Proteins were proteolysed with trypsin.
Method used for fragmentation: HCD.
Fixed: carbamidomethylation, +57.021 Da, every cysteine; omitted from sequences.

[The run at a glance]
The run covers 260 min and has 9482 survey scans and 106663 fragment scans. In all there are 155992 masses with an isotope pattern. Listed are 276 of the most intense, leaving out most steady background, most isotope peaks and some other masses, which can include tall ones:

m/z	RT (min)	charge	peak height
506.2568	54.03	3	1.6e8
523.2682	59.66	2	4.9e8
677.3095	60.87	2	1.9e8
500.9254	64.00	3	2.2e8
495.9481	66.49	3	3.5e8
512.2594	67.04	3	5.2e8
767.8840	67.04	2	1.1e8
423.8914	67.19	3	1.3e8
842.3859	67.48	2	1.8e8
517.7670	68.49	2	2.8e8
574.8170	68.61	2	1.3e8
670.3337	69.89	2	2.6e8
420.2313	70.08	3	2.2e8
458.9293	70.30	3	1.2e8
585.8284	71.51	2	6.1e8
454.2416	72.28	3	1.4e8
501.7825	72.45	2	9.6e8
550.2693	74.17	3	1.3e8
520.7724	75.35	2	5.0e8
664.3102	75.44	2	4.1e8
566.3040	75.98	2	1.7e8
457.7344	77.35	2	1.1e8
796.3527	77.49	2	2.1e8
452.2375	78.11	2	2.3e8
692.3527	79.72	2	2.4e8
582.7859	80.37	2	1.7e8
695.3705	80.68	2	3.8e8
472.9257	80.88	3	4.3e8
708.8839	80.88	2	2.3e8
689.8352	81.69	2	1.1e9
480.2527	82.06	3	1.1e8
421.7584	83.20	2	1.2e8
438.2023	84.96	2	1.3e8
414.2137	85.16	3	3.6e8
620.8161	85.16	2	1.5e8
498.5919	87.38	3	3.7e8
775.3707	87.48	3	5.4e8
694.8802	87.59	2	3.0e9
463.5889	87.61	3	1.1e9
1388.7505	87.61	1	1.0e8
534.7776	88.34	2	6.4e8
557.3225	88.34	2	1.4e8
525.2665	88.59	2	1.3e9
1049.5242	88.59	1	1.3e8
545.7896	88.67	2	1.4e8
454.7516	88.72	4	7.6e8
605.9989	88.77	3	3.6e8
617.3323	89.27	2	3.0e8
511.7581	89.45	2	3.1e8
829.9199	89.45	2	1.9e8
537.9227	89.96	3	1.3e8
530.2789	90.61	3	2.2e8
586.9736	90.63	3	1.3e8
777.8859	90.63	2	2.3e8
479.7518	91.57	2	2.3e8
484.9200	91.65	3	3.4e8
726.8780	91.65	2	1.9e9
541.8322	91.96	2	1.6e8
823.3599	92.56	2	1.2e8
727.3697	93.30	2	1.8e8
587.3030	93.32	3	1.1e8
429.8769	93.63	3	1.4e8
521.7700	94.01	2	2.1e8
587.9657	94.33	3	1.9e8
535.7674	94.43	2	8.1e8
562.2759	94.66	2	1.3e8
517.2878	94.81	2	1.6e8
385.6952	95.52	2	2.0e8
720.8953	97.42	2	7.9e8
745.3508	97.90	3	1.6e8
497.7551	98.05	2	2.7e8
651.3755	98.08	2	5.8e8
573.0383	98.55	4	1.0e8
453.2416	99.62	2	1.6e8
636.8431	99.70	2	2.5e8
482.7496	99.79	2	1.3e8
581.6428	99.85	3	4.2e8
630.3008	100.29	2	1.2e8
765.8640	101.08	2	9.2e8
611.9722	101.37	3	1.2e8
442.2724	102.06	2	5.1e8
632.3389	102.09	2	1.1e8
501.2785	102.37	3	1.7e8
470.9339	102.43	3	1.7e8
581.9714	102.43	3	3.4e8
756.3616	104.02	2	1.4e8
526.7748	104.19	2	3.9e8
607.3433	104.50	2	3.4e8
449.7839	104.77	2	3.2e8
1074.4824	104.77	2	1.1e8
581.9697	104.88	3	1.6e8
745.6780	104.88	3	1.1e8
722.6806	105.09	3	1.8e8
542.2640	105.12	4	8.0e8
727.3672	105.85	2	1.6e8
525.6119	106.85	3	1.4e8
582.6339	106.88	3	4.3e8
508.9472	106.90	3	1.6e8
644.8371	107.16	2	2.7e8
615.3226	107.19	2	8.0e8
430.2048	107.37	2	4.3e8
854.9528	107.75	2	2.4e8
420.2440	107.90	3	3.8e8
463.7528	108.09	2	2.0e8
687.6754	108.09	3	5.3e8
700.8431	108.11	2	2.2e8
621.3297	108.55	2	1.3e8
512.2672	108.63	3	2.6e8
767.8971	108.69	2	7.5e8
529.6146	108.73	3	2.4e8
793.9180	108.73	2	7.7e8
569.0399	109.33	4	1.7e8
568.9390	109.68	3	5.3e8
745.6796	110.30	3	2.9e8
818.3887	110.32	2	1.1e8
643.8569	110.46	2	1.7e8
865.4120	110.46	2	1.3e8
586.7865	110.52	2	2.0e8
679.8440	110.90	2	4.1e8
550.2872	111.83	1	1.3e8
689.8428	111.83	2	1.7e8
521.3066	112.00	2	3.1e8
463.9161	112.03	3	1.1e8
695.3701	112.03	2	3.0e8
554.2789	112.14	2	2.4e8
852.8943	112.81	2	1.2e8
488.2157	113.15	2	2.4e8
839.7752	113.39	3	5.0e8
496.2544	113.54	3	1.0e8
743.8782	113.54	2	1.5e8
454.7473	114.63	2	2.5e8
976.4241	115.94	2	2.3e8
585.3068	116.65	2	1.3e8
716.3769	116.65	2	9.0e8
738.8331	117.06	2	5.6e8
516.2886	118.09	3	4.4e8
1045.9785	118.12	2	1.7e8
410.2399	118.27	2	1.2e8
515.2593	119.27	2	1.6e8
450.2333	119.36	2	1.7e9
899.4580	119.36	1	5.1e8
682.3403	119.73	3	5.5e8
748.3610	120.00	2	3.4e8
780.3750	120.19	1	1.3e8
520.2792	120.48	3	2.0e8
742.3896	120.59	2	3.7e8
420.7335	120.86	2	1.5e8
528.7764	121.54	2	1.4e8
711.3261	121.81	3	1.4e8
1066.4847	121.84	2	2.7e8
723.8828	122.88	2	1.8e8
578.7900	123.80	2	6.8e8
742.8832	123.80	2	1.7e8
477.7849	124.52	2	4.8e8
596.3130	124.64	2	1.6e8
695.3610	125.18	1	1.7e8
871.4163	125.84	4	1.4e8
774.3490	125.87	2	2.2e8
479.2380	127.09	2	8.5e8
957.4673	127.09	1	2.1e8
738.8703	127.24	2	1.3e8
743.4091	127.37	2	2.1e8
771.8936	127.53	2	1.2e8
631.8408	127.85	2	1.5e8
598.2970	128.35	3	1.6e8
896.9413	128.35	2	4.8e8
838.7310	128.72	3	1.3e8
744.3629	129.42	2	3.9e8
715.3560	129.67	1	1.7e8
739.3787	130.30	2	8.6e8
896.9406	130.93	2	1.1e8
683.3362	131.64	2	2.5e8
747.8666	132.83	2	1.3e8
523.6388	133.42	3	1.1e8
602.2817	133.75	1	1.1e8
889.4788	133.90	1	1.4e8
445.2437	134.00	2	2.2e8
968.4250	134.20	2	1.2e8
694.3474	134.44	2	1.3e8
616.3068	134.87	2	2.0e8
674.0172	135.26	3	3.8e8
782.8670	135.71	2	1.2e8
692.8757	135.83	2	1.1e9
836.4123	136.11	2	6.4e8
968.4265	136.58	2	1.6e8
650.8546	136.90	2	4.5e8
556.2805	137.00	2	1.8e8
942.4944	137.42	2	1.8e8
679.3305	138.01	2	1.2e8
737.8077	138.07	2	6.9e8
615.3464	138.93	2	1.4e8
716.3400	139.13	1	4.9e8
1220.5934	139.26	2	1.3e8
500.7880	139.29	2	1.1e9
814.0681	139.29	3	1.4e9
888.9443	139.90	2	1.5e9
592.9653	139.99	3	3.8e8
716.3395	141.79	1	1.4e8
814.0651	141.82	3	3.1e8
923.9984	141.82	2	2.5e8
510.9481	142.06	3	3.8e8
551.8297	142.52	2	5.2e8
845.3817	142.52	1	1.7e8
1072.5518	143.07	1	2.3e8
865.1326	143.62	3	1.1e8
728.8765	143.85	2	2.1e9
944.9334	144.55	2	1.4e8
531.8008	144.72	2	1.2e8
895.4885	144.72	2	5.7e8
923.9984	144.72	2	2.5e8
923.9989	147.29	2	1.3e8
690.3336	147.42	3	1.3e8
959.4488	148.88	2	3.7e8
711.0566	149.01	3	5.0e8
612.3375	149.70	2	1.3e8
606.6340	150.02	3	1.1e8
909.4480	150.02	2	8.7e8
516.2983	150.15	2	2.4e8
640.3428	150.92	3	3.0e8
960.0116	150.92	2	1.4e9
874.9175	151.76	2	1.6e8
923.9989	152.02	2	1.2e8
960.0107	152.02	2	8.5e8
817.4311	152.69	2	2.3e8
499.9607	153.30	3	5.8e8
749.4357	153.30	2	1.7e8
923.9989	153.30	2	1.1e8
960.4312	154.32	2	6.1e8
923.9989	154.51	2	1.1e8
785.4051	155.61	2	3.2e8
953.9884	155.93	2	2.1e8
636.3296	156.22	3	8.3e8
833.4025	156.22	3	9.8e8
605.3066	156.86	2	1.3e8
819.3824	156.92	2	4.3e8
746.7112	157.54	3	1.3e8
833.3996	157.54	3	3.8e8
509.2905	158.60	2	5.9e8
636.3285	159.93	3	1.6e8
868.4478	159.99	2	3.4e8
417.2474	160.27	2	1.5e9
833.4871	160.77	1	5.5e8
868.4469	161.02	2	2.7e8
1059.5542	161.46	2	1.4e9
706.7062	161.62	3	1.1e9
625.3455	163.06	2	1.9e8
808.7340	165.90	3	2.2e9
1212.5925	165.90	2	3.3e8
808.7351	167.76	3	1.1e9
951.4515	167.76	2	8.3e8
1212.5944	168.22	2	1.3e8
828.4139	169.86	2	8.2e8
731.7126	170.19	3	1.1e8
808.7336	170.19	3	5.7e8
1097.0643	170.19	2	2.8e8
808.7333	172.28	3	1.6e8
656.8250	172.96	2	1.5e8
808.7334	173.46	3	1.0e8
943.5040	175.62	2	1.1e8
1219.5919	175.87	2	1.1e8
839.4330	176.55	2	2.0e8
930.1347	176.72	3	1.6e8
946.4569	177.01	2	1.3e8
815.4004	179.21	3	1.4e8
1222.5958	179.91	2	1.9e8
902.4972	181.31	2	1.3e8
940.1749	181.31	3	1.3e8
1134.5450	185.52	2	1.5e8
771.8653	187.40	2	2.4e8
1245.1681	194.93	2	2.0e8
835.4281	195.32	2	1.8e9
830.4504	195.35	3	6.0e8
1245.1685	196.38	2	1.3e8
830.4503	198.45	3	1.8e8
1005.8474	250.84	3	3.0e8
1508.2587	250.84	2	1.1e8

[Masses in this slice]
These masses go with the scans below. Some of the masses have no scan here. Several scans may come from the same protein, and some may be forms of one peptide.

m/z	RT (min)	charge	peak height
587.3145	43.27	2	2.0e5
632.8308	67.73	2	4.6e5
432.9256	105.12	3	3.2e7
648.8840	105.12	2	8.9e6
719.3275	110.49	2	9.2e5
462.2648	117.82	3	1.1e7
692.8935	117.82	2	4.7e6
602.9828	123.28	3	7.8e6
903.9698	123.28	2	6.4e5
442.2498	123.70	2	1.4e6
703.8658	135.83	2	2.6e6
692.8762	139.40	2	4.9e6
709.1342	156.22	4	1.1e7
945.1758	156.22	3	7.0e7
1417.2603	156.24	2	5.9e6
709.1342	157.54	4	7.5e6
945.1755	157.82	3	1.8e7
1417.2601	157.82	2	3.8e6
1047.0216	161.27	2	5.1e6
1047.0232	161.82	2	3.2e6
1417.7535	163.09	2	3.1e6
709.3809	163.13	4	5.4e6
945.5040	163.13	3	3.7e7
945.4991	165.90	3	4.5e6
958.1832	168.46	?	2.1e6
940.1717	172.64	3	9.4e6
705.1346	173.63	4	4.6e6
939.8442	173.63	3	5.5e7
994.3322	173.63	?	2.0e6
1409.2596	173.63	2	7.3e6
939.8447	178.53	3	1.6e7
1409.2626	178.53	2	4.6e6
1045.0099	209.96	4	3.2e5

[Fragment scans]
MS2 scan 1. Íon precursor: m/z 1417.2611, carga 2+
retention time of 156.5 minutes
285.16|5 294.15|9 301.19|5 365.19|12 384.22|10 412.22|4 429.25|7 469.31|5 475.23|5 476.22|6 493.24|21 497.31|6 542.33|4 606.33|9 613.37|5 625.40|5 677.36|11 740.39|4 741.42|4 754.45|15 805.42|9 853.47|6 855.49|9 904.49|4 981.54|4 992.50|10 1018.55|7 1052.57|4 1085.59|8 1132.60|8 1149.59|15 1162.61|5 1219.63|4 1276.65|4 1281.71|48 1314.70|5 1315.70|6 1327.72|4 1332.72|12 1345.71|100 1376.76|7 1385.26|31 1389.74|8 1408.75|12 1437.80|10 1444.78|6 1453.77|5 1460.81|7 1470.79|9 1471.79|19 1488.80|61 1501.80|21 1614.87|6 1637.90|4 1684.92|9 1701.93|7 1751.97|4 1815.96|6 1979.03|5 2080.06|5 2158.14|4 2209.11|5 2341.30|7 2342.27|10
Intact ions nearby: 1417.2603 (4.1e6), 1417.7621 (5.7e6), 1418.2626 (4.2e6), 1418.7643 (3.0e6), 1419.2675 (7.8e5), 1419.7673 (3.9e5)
Best match: VLNGLKETYNSLGVPVGSTVQAIQAM[+15.9949]K
Assignment confidence: confident, 99%
Marked peaks:
int(LNG): 285.16
y2: 294.15
y3-CH4SO: 301.19
y3: 365.19
b4: 384.22
y4-CH4SO: 429.25
a5: 469.31
y4-H2O: 475.23
y4-NH3: 476.22
y4: 493.24
b5: 497.31
y5-CH4SO: 542.33
y5: 606.33
y6-CH4SO: 613.37
b6: 625.40
y6: 677.36
y7-CH4SO: 741.42
b7: 754.45
y7: 805.42
b8: 855.49
y8: 904.49
b9: 1018.55
y11-CH4SO: 1085.59
b10: 1132.60
y11: 1149.59
b11: 1219.63
y13-CH4SO: 1281.71
b12-H2O: 1314.70
b12-NH3: 1315.70
y13-H2O: 1327.72
b12: 1332.72
y13: 1345.71
precursor-CH4SO^2: 1385.26
b13: 1389.74
precursor-NH3^2: 1408.75
y15-CH4SO: 1437.80
y14: 1444.78
a14: 1460.81
b14-H2O: 1470.79
b14-NH3: 1471.79
b14: 1488.80
y15: 1501.80
y16: 1614.87
b16: 1684.92
y17: 1701.93
y18-CH4SO: 1751.97
y18: 1815.96
y19: 1979.03
y20: 2080.06
y21: 2209.11
b23: 2341.30

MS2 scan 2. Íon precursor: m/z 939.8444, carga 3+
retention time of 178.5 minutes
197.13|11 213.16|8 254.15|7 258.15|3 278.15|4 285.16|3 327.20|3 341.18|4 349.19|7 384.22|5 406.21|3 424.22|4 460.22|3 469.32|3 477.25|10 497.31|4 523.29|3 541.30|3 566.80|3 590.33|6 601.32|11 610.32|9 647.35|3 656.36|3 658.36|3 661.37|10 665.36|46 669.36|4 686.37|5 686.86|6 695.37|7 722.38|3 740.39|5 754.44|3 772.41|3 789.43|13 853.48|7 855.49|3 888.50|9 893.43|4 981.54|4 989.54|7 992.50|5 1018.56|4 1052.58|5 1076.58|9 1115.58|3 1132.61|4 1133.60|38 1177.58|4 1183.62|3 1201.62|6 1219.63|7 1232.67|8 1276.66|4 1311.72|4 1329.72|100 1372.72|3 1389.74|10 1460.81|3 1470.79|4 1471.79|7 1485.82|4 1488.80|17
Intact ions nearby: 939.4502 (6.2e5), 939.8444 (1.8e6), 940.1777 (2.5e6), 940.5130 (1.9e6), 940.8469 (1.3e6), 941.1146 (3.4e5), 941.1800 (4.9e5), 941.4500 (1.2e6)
Compared with scan 1, the neutral mass is about 16.00 Da lighter. Recurring here: that scan's b5, b7, b8, b9, b10, b11, b13 and b14. Shifted by that mass: that scan's y2 to 278.15, y3 to 349.19, y4 to 477.25, y5 to 590.33, y6 to 661.37.
Best match: VLNGLKETYNSLGVPVGSTVQAIQAMK
Assignment confidence: confident, 99%
Marked peaks:
int(VP): 197.13
b2: 213.16
int(GVP): 254.15
int(KE): 258.15
y2: 278.15
int(LNG): 285.16
b3: 327.20
int(PVGS): 341.18
y3: 349.19
b4: 384.22
y4-NH3: 460.22
a5: 469.32
y4: 477.25
b5: 497.31
int(PVGSTV): 541.30
b10^2: 566.80
y5: 590.33
b11-H2O^2: 601.32
b11^2: 610.32
y13-H2O^2: 656.36
y6: 661.37
y13^2: 665.36
b13-H2O^2: 686.37
b13-NH3^2: 686.86
b13^2: 695.37
b7: 754.44
y7-NH3: 772.41
y7: 789.43
b8: 855.49
y8: 888.50
y9: 989.54
b9: 1018.56
y10: 1076.58
b10-NH3: 1115.58
b10: 1132.61
y11: 1133.60
b11-H2O: 1201.62
b11: 1219.63
y12: 1232.67
y13-H2O: 1311.72
y13: 1329.72
b13-NH3: 1372.72
b13: 1389.74
a14: 1460.81
b14-H2O: 1470.79
b14-NH3: 1471.79
y15: 1485.82
b14: 1488.80

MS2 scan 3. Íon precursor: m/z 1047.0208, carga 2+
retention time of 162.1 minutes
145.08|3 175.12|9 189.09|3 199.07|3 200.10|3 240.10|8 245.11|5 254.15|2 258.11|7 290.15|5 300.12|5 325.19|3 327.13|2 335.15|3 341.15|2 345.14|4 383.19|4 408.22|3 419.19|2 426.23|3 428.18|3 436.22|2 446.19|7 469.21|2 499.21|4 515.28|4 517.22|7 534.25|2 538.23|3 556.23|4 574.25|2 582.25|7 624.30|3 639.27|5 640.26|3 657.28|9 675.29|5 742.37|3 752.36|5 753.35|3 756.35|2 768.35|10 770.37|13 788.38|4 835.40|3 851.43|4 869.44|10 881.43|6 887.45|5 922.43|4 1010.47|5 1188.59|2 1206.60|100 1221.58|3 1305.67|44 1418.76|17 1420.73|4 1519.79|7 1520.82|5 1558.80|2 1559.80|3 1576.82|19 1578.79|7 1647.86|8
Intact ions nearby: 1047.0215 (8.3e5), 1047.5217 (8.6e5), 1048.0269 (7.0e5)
Best match: TADQAGMVIPVEISVYEDR
Assignment confidence: probable, 85%
Lower-ranked matches: TADQAGMIVPVEISVYEDR (unlikely, 5%)
These differ by one swap of neighbours.
Marked peaks for the first candidate:
y1: 175.12
y2: 290.15
y3: 419.19
b5-H2O: 469.21
y4: 582.25
y6: 768.35
y7: 881.43
y8: 1010.47
y10-H2O: 1188.59
y10: 1206.60
y12: 1418.76

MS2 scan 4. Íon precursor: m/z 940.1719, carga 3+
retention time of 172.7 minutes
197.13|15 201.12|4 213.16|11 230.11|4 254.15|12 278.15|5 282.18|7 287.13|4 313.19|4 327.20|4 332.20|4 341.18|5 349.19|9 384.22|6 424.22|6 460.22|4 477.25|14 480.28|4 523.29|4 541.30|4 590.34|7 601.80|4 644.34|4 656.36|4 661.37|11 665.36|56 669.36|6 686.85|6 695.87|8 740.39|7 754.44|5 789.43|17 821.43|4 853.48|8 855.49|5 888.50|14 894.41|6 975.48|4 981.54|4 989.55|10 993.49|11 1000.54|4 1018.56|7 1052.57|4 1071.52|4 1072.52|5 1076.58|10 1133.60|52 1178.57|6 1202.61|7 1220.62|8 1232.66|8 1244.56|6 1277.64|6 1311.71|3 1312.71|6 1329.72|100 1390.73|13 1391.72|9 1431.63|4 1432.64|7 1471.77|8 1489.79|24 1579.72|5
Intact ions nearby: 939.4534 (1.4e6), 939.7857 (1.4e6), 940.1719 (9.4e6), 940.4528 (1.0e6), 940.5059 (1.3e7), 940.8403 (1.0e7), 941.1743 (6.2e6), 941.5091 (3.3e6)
Against scan 2, the neutral mass is about 0.98 Da heavier. Shared peaks include scan 2's y6, y7, y8, y9, y10, y12, y13 and y13^2. Moved by the same mass, divided by the ion's charge: scan 2's b10 to 1133.60, b11 to 1220.62, b13 to 1390.73, b13^2 to 695.87, b14 to 1489.79.
Best match: VLNGLKETYN[+0.9840]SLGVPVGSTVQAIQAMK
Assignment confidence: probable, 95%
Marked peaks:
int(VP): 197.13
int(SL): 201.12
b2: 213.16
int(GVP): 254.15
y2: 278.15
int(QAI): 313.19
b3: 327.20
int(PVGS): 341.18
y3: 349.19
b4: 384.22
y4-NH3: 460.22
y4: 477.25
b5-NH3: 480.28
int(PVGSTV): 541.30
y5: 590.34
b11-H2O^2: 601.80
y6-NH3: 644.34
y13-H2O^2: 656.36
y6: 661.37
y13^2: 665.36
b13-H2O^2: 686.85
b13^2: 695.87
b7: 754.44
y7: 789.43
b8: 855.49
y8: 888.50
y9: 989.55
b9-H2O: 1000.54
b9: 1018.56
y10: 1076.58
b10: 1133.60
b11-H2O: 1202.61
b11: 1220.62
y12: 1232.66
y13-H2O: 1311.71
y13-NH3: 1312.71
y13: 1329.72
b13: 1390.73
b14-H2O: 1471.77
b14: 1489.79

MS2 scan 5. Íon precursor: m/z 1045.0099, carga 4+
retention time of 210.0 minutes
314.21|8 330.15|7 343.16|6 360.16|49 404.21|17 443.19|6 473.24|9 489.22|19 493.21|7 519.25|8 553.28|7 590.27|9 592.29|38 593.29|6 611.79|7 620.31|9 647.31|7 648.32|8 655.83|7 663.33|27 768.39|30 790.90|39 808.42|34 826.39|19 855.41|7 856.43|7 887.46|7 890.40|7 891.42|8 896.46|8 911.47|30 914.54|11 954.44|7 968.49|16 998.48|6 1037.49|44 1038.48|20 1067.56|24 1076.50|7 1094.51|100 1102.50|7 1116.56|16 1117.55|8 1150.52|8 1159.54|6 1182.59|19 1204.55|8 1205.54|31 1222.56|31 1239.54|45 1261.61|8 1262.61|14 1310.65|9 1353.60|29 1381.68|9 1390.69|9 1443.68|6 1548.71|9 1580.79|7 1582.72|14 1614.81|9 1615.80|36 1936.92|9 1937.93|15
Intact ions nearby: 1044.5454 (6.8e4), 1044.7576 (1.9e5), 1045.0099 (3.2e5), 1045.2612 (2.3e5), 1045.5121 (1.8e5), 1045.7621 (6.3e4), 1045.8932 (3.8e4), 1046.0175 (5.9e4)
Best match: unassigned

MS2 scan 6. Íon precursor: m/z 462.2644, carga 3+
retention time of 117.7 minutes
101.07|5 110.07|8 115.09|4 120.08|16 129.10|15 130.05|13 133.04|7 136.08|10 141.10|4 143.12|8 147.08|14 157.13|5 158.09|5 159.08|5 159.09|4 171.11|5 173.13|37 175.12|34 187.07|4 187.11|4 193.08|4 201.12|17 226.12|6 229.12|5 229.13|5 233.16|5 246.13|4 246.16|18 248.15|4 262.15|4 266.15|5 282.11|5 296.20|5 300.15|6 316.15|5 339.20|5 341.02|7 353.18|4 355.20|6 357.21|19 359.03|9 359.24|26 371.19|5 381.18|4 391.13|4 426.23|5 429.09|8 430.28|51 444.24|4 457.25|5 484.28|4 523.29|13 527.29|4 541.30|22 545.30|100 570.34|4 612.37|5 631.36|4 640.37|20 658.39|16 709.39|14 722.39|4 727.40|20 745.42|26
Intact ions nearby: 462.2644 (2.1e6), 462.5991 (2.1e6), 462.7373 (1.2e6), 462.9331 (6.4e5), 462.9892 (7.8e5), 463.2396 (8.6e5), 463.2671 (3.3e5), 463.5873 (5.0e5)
Best match: KLDPSVSLDAIAR
Assignment confidence: confident, 99%
Marked peaks:
y1-NH3: 158.09
int(DA-CO): 159.08
int(SL-CO): 173.13
y1: 175.12
int(DA): 187.07
int(SV): 187.11
int(SL): 201.12
int(LD): 229.12
y2-NH3: 229.13
y2: 246.16
b5-H2O^2: 262.15
int(LDA): 300.15
int(SLD): 316.15
b3-H2O: 339.20
b7-H2O^2: 355.20
b3: 357.21
y3: 359.24
int(PSVS): 371.19
y4: 430.28
b5-H2O: 523.29
y5-H2O: 527.29
b5: 541.30
y5: 545.30
a6: 612.37
b6: 640.37
y6: 658.39
b7-H2O: 709.39
b7: 727.40
y7: 745.42

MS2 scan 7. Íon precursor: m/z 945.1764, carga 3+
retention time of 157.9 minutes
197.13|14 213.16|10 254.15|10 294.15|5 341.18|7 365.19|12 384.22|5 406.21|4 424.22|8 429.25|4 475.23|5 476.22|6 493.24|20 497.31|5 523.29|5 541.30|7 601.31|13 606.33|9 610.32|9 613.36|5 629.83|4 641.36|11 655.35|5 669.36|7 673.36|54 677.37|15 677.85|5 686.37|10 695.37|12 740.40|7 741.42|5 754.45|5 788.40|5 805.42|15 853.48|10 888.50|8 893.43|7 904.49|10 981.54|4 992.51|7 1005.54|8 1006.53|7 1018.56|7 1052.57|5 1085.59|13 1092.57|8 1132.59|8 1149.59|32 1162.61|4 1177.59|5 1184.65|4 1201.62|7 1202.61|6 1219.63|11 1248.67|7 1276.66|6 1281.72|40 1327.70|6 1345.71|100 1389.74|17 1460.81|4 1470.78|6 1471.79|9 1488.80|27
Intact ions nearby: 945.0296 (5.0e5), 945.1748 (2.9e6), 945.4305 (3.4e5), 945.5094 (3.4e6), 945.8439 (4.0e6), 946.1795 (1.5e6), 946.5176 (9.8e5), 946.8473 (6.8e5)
The same neutral mass as scan 1, in a different charge state. Shared peaks include that scan's y3, y4, y5, y6, y7, y8, y11 and y13.
Best match: VLNGLKETYNSLGVPVGSTVQAIQAM[+15.9949]K
Assignment confidence: confident, 99%
Marked peaks:
int(VP): 197.13
b2: 213.16
int(GVP): 254.15
y2: 294.15
int(PVGS): 341.18
y3: 365.19
b4: 384.22
y4-CH4SO: 429.25
y4-H2O: 475.23
y4-NH3: 476.22
y4: 493.24
b5: 497.31
int(PVGSTV): 541.30
b11-H2O^2: 601.31
y5: 606.33
b11^2: 610.32
y6-CH4SO: 613.36
y13-CH4SO^2: 641.36
y13^2: 673.36
y6: 677.37
b13-H2O^2: 686.37
b13^2: 695.37
b7: 754.45
y7-NH3: 788.40
y7: 805.42
y8: 904.49
y9: 1005.54
b20-NH3^2: 1006.53
b9: 1018.56
y11-CH4SO: 1085.59
y10: 1092.57
b10: 1132.59
y11: 1149.59
b11-H2O: 1201.62
b11-NH3: 1202.61
b11: 1219.63
y12: 1248.67
y13-CH4SO: 1281.72
y13-H2O: 1327.70
y13: 1345.71
b13: 1389.74
a14: 1460.81
b14-H2O: 1470.78
b14-H2O 13C: 1471.79
b14: 1488.80

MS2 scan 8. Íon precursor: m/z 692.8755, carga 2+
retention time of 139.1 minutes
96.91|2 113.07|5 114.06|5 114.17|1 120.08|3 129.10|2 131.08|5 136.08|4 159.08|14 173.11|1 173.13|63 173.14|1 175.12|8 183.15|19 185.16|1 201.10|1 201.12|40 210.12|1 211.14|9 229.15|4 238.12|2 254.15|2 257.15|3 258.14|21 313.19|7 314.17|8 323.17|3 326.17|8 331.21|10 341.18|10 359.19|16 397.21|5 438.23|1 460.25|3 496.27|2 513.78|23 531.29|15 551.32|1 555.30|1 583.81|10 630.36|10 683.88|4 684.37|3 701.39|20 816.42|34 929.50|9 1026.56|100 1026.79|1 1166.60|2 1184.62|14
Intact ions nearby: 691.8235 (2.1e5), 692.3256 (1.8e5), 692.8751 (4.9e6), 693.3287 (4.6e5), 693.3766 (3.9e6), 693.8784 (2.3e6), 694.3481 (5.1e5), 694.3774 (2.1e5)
Best match: SLGTPIDGVAEGIR
Assignment confidence: likely, 80%
Lower-ranked matches: SLGTPIEAVGEGVR (unlikely, 10%)
The evidence is split between these peptides.
Marked peaks for the first candidate:
int(GT-CO): 131.08
int(GT): 159.08
a2: 173.13
y1: 175.12
int(PI-CO): 183.15
b2: 201.12
int(PI): 211.14
b3: 258.14
int(PID): 326.17
b4-H2O: 341.18
b4: 359.19
b5-H2O: 438.23
y10^2: 513.78
b6-H2O: 551.32
y11-H2O^2: 555.30
y12-H2O^2: 583.81
y7: 701.39
y8: 816.42
y9: 929.50
y10: 1026.56
y12: 1184.62

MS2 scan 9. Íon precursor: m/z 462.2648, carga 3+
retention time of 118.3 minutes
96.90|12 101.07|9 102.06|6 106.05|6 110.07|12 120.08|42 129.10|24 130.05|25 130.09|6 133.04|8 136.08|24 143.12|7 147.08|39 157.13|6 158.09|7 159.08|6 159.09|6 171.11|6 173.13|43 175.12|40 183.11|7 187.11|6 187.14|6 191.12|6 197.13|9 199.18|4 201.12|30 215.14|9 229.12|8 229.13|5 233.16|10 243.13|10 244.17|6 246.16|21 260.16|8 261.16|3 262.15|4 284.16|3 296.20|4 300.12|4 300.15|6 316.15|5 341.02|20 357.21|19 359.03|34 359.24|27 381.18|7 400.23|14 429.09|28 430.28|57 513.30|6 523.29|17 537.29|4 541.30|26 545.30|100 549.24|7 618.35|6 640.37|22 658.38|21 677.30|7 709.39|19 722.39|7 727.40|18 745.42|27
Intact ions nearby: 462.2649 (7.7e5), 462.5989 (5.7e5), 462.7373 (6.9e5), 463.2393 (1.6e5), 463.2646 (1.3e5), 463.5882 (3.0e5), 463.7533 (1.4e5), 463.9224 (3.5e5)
Same precursor as scan 6. Recurring here: scan 6's b7, y1, y2, y3, y4, y5, y6 and y7.
Best match: KLDPSVSLDAIAR
Assignment confidence: confident, 99%
Marked peaks:
y1-NH3: 158.09
int(SL-CO): 173.13
y1: 175.12
int(SL-H2O): 183.11
int(SV): 187.11
int(SL): 201.12
int(LD): 229.12
y2-NH3: 229.13
y2: 246.16
b5-H2O^2: 262.15
int(PSV): 284.16
int(DPS): 300.12
int(LDA): 300.15
int(SLD): 316.15
b3: 357.21
y3: 359.24
y4: 430.28
a5: 513.30
b5-H2O: 523.29
b5: 541.30
y5: 545.30
b6: 640.37
y6: 658.38
b7-H2O: 709.39
b7: 727.40
y7: 745.42

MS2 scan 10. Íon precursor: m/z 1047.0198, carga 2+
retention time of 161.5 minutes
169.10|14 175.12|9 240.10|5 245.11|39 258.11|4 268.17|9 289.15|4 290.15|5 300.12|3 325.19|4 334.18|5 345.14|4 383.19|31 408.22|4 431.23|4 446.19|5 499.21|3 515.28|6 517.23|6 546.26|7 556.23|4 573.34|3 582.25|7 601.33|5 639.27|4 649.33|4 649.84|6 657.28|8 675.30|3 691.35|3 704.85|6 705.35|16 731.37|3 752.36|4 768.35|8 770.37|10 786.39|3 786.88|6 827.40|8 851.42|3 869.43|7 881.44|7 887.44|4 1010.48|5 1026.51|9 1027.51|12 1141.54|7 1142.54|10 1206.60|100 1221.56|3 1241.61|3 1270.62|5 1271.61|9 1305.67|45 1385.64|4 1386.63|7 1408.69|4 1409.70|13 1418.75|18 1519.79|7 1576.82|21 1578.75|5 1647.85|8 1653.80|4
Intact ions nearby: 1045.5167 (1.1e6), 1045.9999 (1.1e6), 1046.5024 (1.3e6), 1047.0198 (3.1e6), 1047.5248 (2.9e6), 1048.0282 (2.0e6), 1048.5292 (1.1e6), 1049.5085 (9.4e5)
The same precursor as scan 3. The peaks in common include that scan's y1, y2, y4, y6, y7, y8, y10 and y12.
Best match: TADQAGMVIPVEISVYEDR
Assignment confidence: likely, 80%
Lower-ranked matches: TADQAGMIVPVEISVYEDR (unlikely, 5%)
These differ by one swap of neighbours.
Marked peaks for the first candidate:
y1: 175.12
y2: 290.15
y4: 582.25
y6: 768.35
y7: 881.44
y8: 1010.48
y10: 1206.60
y12: 1418.75

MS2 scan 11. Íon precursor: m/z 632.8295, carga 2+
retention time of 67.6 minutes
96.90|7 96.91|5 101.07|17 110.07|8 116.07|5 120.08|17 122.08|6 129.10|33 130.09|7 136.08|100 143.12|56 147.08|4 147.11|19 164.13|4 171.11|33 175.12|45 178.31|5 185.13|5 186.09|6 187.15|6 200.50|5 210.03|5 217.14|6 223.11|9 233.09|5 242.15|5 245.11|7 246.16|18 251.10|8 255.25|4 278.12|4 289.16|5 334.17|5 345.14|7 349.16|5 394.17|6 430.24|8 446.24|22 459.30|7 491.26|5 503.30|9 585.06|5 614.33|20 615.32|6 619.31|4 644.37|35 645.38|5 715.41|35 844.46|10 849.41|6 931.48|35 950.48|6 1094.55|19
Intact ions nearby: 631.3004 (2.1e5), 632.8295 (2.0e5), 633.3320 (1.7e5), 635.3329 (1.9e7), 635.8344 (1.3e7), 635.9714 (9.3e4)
Best match: AVYSEAGQAQIK
Assignment confidence: confident, 99%
Marked peaks:
imm Q: 101.07
y1-H2O: 129.10
y1-NH3: 130.09
imm Y: 136.08
a2: 143.12
y1: 147.11
b2: 171.11
int(GQ): 186.09
int(YS-CO): 223.11
int(YS-H2O): 233.09
int(QI): 242.15
int(YS): 251.10
b3: 334.17
int(SEAG): 345.14
y4: 459.30
y6: 644.37
y7: 715.41
y8: 844.46
y9: 931.48
y10: 1094.55

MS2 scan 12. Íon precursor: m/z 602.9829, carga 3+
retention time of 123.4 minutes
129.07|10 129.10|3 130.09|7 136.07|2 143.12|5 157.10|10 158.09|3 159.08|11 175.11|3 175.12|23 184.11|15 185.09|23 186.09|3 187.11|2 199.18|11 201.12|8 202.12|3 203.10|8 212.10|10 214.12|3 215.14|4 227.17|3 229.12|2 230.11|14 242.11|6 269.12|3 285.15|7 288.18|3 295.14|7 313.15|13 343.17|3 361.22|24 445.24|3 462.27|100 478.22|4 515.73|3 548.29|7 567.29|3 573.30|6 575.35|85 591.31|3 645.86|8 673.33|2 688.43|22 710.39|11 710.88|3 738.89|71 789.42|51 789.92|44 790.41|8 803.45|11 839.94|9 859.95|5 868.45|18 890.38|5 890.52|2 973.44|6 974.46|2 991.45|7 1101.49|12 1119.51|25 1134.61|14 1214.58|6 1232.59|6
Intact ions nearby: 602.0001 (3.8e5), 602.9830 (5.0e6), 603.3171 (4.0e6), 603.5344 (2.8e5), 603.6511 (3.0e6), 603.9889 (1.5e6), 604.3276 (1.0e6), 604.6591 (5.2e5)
Best match: AGTTGERPFSDIITSVR
Assignment confidence: confident, 99%
Marked peaks:
b2: 129.07
y1-NH3: 158.09
int(GT): 159.08
int(TT-CO): 175.11
y1: 175.12
int(TT-H2O): 185.09
int(SV): 187.11
int(II-CO): 199.18
int(DI-CO): 201.12
a3: 202.12
int(TT): 203.10
b3-H2O: 212.10
int(IT): 215.14
int(II): 227.17
int(DI): 229.12
b3: 230.11
y5^2: 288.18
b4-H2O: 313.15
int(GER): 343.17
y3: 361.22
y4-NH3: 445.24
y4: 462.27
y5: 575.35
y11^2: 645.86
b7: 673.33
y6: 688.43
y12^2: 710.39
y13^2: 738.89
y14^2: 789.42
y7: 803.45
y15^2: 839.94
y16^2: 868.45
b11-H2O: 1101.49
b11: 1119.51
y10: 1134.61
b12-H2O: 1214.58
b12: 1232.59

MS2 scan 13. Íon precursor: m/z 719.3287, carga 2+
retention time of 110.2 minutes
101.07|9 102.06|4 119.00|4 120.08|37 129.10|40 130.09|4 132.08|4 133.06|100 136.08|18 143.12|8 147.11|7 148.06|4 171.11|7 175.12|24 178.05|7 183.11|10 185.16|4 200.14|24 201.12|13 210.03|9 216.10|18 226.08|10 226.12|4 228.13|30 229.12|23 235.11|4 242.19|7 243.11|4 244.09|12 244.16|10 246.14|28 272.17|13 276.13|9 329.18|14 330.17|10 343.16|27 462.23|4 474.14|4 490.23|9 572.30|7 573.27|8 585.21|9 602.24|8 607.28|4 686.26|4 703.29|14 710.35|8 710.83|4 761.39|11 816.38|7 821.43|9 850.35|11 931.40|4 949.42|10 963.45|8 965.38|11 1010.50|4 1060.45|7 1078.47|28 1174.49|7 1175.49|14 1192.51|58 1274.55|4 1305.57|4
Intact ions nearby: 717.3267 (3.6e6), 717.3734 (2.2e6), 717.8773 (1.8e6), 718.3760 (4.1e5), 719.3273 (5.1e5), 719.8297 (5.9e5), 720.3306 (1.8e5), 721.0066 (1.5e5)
Best match: GGLDFTKDDENIN
Assignment confidence: confident, 99%
Marked peaks:
imm E: 102.06
imm F: 120.08
y1: 133.06
int(GL-CO): 143.12
int(GL): 171.11
a3: 200.14
int(EN-CO): 216.10
int(EN-H2O): 226.08
b3: 228.13
y2-NH3: 229.12
int(EN): 244.09
y2: 246.14
b4: 343.16
int(DDEN): 474.14
b5: 490.23
b6-H2O: 573.27
b8-H2O: 816.38
b9-H2O: 931.40
b9: 949.42
b10-H2O: 1060.45
b10: 1078.47
b11-H2O: 1174.49
b11-NH3: 1175.49
b11: 1192.51

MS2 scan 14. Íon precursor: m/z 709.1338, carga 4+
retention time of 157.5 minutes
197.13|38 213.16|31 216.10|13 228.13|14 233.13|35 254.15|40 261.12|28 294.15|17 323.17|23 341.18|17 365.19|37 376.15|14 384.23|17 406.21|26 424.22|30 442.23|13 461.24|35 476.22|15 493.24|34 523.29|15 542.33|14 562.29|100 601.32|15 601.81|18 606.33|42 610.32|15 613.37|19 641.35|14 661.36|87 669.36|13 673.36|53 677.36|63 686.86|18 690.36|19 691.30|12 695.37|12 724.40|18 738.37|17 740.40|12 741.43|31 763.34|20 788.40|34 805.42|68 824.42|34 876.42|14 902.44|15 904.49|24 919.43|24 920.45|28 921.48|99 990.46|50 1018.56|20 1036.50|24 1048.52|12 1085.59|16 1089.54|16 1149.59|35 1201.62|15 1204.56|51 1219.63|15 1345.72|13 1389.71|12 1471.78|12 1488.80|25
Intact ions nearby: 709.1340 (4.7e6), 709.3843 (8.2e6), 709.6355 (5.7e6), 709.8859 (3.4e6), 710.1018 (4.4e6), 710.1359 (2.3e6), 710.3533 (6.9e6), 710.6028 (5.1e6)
The same neutral mass as scan 7, in a different charge state and at about the same time. Recurring here: scan 7's y4, y5, y6, y7, y8, y11, y13 and y13^2.
Best match: VLNGLKETYNSLGVPVGSTVQAIQAM[+15.9949]K
Assignment confidence: confident, 99%
Marked peaks:
b2: 213.16
int(GVP): 254.15
y2: 294.15
int(PVGS): 341.18
y3: 365.19
b4: 384.23
int(PVGST): 442.23
y4-NH3: 476.22
y4: 493.24
y5-CH4SO: 542.33
b11-H2O^2: 601.32
b11-NH3^2: 601.81
y5: 606.33
b11^2: 610.32
y6-CH4SO: 613.37
y13^2: 673.36
y6: 677.36
b13-NH3^2: 686.86
b13^2: 695.37
y7-CH4SO: 741.43
y7-NH3: 788.40
y7: 805.42
y8: 904.49
b9: 1018.56
y11-CH4SO: 1085.59
y11: 1149.59
b11-H2O: 1201.62
b11: 1219.63
y13: 1345.72
b14-NH3: 1471.78
b14: 1488.80

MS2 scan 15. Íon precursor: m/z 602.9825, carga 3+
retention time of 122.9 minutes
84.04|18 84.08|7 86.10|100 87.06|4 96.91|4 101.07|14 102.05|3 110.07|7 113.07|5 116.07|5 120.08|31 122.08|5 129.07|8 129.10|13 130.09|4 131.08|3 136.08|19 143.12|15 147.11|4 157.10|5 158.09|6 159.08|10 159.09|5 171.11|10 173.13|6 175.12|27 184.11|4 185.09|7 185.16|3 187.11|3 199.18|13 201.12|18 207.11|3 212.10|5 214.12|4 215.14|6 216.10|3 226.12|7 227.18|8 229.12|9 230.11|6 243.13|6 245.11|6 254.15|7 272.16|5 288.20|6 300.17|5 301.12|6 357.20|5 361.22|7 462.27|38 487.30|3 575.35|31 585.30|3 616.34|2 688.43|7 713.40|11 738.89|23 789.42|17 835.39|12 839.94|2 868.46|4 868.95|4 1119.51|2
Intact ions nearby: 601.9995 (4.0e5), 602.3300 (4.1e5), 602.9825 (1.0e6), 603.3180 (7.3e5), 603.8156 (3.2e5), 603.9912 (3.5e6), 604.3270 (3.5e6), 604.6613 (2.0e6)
Same precursor as scan 12. Shared peaks include that scan's y1, y3, y4, y5, y6, y13^2, y14^2 and y15^2.
Best match: AGTTGERPFSDIITSVR
Assignment confidence: confident, 99%
Marked peaks:
imm E-H2O: 84.04
imm L/I: 86.10
a2: 101.07
imm E: 102.05
imm F: 120.08
b2: 129.07
int(GT-CO): 131.08
y1-NH3: 158.09
int(GT): 159.08
y1: 175.12
int(SV): 187.11
int(II-CO): 199.18
int(DI-CO): 201.12
b3-H2O: 212.10
int(IT): 215.14
int(II): 227.18
int(DI): 229.12
b3: 230.11
y3: 361.22
y4: 462.27
y5: 575.35
y6: 688.43
y13^2: 738.89
y14^2: 789.42
y15^2: 839.94
b11: 1119.51

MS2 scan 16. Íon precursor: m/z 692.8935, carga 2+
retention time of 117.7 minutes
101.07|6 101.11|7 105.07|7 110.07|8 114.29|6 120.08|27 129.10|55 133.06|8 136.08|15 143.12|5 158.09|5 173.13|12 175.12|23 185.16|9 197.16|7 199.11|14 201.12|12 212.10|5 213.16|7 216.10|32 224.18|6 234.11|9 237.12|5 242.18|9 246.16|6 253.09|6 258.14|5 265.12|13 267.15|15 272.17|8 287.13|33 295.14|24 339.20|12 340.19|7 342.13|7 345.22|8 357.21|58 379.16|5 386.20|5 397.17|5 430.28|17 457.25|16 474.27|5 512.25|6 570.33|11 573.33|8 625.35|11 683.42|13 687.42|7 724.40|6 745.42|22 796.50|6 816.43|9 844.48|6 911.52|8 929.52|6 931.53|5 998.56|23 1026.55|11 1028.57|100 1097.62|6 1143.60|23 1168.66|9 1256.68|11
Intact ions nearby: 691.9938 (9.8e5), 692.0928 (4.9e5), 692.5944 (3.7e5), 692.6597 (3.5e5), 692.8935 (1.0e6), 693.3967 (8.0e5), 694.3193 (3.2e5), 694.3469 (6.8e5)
Same neutral mass as scan 9, in a different charge state. Recurring here: that scan's b3, y1, y2, y4 and y7.
Best match: KLDPSVSLDAIAR
Assignment confidence: confident, 99%
Marked peaks:
a1: 101.11
y1-NH3: 158.09
y1: 175.12
b2-H2O: 224.18
b2: 242.18
y2: 246.16
b3-H2O: 339.20
b3-NH3: 340.19
b3: 357.21
y4: 430.28
y7: 745.42
y8: 844.48
y9: 931.53
b10: 1026.55
y10: 1028.57
y11: 1143.60
y12: 1256.68

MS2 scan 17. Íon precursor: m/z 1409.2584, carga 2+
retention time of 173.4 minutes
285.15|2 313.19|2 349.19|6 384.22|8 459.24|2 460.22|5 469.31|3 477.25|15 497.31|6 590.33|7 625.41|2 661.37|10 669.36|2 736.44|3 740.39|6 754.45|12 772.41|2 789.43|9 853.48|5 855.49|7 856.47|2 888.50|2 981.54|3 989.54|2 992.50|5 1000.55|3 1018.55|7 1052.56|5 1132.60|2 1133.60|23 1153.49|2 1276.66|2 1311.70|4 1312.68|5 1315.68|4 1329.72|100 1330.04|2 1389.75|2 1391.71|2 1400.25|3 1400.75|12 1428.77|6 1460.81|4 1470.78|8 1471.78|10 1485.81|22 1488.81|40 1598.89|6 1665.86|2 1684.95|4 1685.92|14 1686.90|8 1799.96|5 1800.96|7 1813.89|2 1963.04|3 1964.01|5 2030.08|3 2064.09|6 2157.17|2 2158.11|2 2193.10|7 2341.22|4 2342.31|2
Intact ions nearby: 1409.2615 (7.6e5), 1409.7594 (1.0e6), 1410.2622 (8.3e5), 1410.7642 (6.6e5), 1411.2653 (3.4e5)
Same neutral mass as scan 2, at another charge, but 5 min earlier. Recurring here: that scan's y5, y6, y7, y8, y9, y11, y13 and y15.
Best match: VLNGLKETYNSLGVPVGSTVQAIQAMK
Assignment confidence: confident, 99%
Marked peaks:
int(LNG): 285.15
int(QAI): 313.19
y3: 349.19
b4: 384.22
y4-H2O: 459.24
y4-NH3: 460.22
a5: 469.31
y4: 477.25
b5: 497.31
y5: 590.33
b6: 625.41
y6: 661.37
b7-H2O: 736.44
b7: 754.45
y7-NH3: 772.41
y7: 789.43
b8: 855.49
y8: 888.50
y9: 989.54
b9-H2O: 1000.55
b9: 1018.55
b10: 1132.60
y11: 1133.60
y13-H2O: 1311.70
y13-NH3: 1312.68
b12-NH3: 1315.68
y13: 1329.72
b13: 1389.75
precursor-H2O^2: 1400.25
precursor-NH3^2: 1400.75
y14: 1428.77
a14: 1460.81
b14-H2O: 1470.78
b14-NH3: 1471.78
y15: 1485.81
b14: 1488.81
y16: 1598.89
b16: 1684.95
y17: 1685.92
y18: 1799.96
y18 13C: 1800.96
y19: 1963.04
y20: 2064.09
b21: 2157.17
y21: 2193.10

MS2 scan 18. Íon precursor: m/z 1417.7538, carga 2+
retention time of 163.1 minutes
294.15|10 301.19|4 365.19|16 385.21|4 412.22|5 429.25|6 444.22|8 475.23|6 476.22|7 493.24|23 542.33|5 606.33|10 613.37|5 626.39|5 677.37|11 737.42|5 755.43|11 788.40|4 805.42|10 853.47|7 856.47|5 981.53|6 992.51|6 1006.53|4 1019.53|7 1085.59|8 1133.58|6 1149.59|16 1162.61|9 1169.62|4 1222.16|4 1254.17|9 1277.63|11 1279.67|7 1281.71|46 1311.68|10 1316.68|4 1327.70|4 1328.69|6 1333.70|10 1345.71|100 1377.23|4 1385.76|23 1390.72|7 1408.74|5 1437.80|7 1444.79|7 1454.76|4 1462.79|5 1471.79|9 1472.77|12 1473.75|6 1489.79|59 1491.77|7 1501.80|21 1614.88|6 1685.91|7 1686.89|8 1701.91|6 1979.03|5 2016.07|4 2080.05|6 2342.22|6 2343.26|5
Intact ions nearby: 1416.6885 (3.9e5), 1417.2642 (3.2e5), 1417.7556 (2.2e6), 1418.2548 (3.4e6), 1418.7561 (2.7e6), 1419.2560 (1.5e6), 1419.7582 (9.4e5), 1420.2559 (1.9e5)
Against scan 1, the neutral mass is about 0.99 Da heavier. Recurring here: that scan's y11, y13, y14, y15, y16, y17, y19 and y20. Shifted by that mass: scan 1's b4 to 385.21, b6 to 626.39, b7 to 755.43, b8 to 856.47, b9 to 1019.53.
Best match: VLN[+0.9840]GLKETYNSLGVPVGSTVQAIQAM[+15.9949]K
Assignment confidence: probable, 95%
Marked peaks:
y2: 294.15
y3-CH4SO: 301.19
y3: 365.19
b4: 385.21
y4-CH4SO: 429.25
y4-H2O: 475.23
y4-NH3: 476.22
y4: 493.24
y5-CH4SO: 542.33
y5: 606.33
y6-CH4SO: 613.37
b6: 626.39
y6: 677.37
b7-H2O: 737.42
b7: 755.43
y7-NH3: 788.40
y7: 805.42
b8: 856.47
b20-H2O^2: 1006.53
b9: 1019.53
y11-CH4SO: 1085.59
b10: 1133.58
y11: 1149.59
y24-CH4SO^2: 1222.16
y24^2: 1254.17
y25-CH4SO^2: 1279.67
y13-CH4SO: 1281.71
y25^2: 1311.68
b12-NH3: 1316.68
y13-H2O: 1327.70
y13-NH3: 1328.69
b12: 1333.70
y13: 1345.71
precursor-CH4SO^2: 1385.76
b13: 1390.72
precursor-H2O^2: 1408.74
y15-CH4SO: 1437.80
y14: 1444.79
b14-H2O: 1471.79
b14-NH3: 1472.77
b14: 1489.79
y15: 1501.80
y16: 1614.88
b16: 1685.91
y17: 1701.91
y19: 1979.03
y20-CH4SO: 2016.07
y20: 2080.05

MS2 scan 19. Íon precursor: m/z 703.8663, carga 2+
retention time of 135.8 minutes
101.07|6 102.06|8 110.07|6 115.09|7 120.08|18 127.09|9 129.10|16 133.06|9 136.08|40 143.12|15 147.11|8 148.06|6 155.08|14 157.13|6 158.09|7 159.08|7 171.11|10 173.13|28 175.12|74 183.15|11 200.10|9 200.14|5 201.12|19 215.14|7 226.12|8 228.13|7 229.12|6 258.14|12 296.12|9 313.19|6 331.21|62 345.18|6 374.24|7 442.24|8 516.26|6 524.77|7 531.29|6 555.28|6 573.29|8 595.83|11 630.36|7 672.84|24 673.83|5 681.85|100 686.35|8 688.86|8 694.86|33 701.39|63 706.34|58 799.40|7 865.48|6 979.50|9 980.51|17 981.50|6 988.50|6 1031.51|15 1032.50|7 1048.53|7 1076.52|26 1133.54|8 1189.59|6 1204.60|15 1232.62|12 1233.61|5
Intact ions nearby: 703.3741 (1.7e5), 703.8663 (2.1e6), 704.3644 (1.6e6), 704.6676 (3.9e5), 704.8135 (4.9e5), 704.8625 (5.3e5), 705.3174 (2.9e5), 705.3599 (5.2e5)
Best match: SLGTPIEAVGEGVR + a sodium ion in place of a proton (+21.982 Da) (site open)
Assignment confidence: possible, 40%
Marked peaks:
imm E: 102.06
y1-NH3: 158.09
a2: 173.13
y1: 175.12
b2: 201.12
int(AVG): 228.13
b3: 258.14
y3: 331.21
y4-H2O: 442.24
y10-NH3^2: 516.26
y10^2: 524.77
precursor-H2O^2: 694.86
y10-NH3: 1031.51
a11: 1048.53
b11: 1076.52
b12: 1133.54
y12-NH3: 1189.59

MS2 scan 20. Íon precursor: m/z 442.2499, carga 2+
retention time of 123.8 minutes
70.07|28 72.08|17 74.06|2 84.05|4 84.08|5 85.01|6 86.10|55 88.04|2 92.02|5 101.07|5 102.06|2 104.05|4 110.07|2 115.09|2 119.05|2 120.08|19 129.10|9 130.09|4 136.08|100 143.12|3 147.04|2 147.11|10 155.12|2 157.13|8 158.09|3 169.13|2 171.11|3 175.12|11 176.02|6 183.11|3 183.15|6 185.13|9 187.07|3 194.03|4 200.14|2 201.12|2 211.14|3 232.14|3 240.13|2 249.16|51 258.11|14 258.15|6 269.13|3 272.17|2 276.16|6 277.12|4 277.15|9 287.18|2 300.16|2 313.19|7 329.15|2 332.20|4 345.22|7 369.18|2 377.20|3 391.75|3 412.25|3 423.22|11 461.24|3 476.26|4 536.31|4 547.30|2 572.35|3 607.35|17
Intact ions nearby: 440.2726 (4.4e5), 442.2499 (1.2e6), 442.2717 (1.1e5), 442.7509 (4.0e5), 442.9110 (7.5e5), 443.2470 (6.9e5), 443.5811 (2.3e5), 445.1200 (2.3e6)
Best match: no reliable match

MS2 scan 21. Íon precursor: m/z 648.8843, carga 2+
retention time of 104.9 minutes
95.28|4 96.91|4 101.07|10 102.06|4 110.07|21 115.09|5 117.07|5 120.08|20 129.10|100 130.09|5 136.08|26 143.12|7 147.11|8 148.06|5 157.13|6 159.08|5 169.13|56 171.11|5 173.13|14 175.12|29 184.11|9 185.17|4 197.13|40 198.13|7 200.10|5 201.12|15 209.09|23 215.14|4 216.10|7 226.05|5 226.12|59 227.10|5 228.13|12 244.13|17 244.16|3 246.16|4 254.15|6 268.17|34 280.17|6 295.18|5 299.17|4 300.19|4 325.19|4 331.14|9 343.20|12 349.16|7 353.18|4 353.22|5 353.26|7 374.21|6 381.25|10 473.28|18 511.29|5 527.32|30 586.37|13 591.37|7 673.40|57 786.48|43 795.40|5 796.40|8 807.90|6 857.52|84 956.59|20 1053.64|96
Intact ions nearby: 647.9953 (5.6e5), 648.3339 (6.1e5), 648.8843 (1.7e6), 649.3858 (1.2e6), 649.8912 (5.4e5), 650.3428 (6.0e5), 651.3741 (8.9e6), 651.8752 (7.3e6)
Best match: DKPVALSIVQAR
Assignment confidence: confident, 99%
Marked peaks:
imm Q: 101.07
int(VA-CO): 143.12
int(PV-CO): 169.13
int(VA): 171.11
int(LS-CO): 173.13
y1: 175.12
int(PV): 197.13
int(QA): 200.10
int(LS): 201.12
b2-H2O: 226.12
b2-NH3: 227.10
int(VQ): 228.13
b2: 244.13
y2: 246.16
int(PVA): 268.17
int(VQA): 299.17
int(SIV): 300.19
y3: 374.21
int(PVAL): 381.25
y4: 473.28
b5: 511.29
y10^2: 527.32
y5: 586.37
y11^2: 591.37
y6: 673.40
y7: 786.48
y8: 857.52
y9: 956.59
y10: 1053.64

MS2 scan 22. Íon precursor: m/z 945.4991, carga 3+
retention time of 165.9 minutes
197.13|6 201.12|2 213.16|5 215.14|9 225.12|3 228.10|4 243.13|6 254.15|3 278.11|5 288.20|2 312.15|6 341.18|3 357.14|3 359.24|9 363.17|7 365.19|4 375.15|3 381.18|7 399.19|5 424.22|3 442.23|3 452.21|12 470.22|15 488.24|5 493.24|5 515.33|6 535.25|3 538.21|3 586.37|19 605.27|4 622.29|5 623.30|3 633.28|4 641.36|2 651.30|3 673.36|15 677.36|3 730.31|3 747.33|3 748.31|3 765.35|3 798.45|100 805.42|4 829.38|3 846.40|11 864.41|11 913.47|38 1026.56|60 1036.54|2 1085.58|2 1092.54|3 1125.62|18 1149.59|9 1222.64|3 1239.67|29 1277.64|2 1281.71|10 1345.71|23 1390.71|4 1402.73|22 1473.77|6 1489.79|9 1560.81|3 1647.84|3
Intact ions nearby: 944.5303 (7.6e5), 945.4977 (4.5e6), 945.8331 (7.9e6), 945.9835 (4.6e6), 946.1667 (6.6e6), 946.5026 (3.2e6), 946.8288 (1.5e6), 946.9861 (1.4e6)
The same neutral mass as scan 18, in a different charge state, but 3 min later. Shared peaks include that scan's b13, b14, y3, y4, y6, y7, y11 and y13.
Best match: VLN[+0.9840]GLKETYNSLGVPVGSTVQAIQAM[+15.9949]K
Assignment confidence: likely, 65%
Lower-ranked matches: VLNGLKETYN[+0.9840]SLGVPVGSTVQAIQAM[+15.9949]K (unlikely, 20%)
These differ only in where the modification sits.
Marked peaks for the first candidate:
b2: 213.16
y3: 365.19
y4: 493.24
y13-CH4SO^2: 641.36
y13^2: 673.36
y6: 677.36
y7: 805.42
y11: 1149.59
y13-CH4SO: 1281.71
y13: 1345.71
b13: 1390.71
b14: 1489.79

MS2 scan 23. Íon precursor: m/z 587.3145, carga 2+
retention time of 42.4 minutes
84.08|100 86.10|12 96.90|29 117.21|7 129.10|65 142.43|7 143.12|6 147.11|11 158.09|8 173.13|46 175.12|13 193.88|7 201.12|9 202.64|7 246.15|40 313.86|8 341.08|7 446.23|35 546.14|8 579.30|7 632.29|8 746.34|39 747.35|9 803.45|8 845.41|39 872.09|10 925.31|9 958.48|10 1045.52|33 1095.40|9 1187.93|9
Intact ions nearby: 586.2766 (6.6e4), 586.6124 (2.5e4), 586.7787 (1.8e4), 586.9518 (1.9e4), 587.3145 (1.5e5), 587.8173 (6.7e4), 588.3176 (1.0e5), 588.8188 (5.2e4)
Best match: KSIVNADAEAR
Assignment confidence: confident, 99%
Marked peaks:
imm K-NH3: 84.08
imm L/I: 86.10
y1-NH3: 158.09
y1: 175.12
y2: 246.15
y4: 446.23
y6: 632.29
y7: 746.34
y8: 845.41
y9: 958.48
y10: 1045.52

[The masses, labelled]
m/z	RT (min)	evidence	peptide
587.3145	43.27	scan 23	KSIVNADAEAR
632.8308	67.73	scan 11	AVYSEAGQAQIK
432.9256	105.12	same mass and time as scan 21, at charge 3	DKPVALSIVQAR
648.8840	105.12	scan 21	DKPVALSIVQAR
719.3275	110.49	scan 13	GGLDFTKDDENIN
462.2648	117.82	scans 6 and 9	KLDPSVSLDAIAR
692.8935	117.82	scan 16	KLDPSVSLDAIAR
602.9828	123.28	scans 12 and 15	AGTTGERPFSDIITSVR
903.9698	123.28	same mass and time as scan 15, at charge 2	AGTTGERPFSDIITSVR
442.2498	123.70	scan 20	unassigned
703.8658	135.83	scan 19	SLGTPIEAVGEGVR plus a sodium ion in place of a proton (+21.982 Da), site not determined (only a guess)
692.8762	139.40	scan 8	SLGTPIDGVAEGIR (uncertain)
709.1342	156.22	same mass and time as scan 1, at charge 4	VLNGLKETYNSLGVPVGSTVQAIQAM[+15.9949]K
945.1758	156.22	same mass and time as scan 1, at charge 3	VLNGLKETYNSLGVPVGSTVQAIQAM[+15.9949]K
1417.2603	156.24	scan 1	VLNGLKETYNSLGVPVGSTVQAIQAM[+15.9949]K
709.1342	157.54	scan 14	VLNGLKETYNSLGVPVGSTVQAIQAM[+15.9949]K
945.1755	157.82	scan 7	VLNGLKETYNSLGVPVGSTVQAIQAM[+15.9949]K
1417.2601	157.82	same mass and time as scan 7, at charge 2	VLNGLKETYNSLGVPVGSTVQAIQAM[+15.9949]K
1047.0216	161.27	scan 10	TADQAGMVIPVEISVYEDR (uncertain)
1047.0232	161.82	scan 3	TADQAGMVIPVEISVYEDR
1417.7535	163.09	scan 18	VLN[+0.9840]GLKETYNSLGVPVGSTVQAIQAM[+15.9949]K
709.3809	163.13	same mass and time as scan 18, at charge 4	VLN[+0.9840]GLKETYNSLGVPVGSTVQAIQAM[+15.9949]K
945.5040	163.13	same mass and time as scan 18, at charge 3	VLN[+0.9840]GLKETYNSLGVPVGSTVQAIQAM[+15.9949]K
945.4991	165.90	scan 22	VLN[+0.9840]GLKETYNSLGVPVGSTVQAIQAM[+15.9949]K (site uncertain)
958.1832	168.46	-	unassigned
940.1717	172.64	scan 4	VLNGLKETYN[+0.9840]SLGVPVGSTVQAIQAMK
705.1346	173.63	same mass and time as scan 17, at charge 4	VLNGLKETYNSLGVPVGSTVQAIQAMK
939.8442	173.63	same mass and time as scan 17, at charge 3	VLNGLKETYNSLGVPVGSTVQAIQAMK
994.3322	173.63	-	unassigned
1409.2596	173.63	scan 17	VLNGLKETYNSLGVPVGSTVQAIQAMK
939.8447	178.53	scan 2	VLNGLKETYNSLGVPVGSTVQAIQAMK
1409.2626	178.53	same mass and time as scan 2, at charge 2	VLNGLKETYNSLGVPVGSTVQAIQAMK
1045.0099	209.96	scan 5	unassigned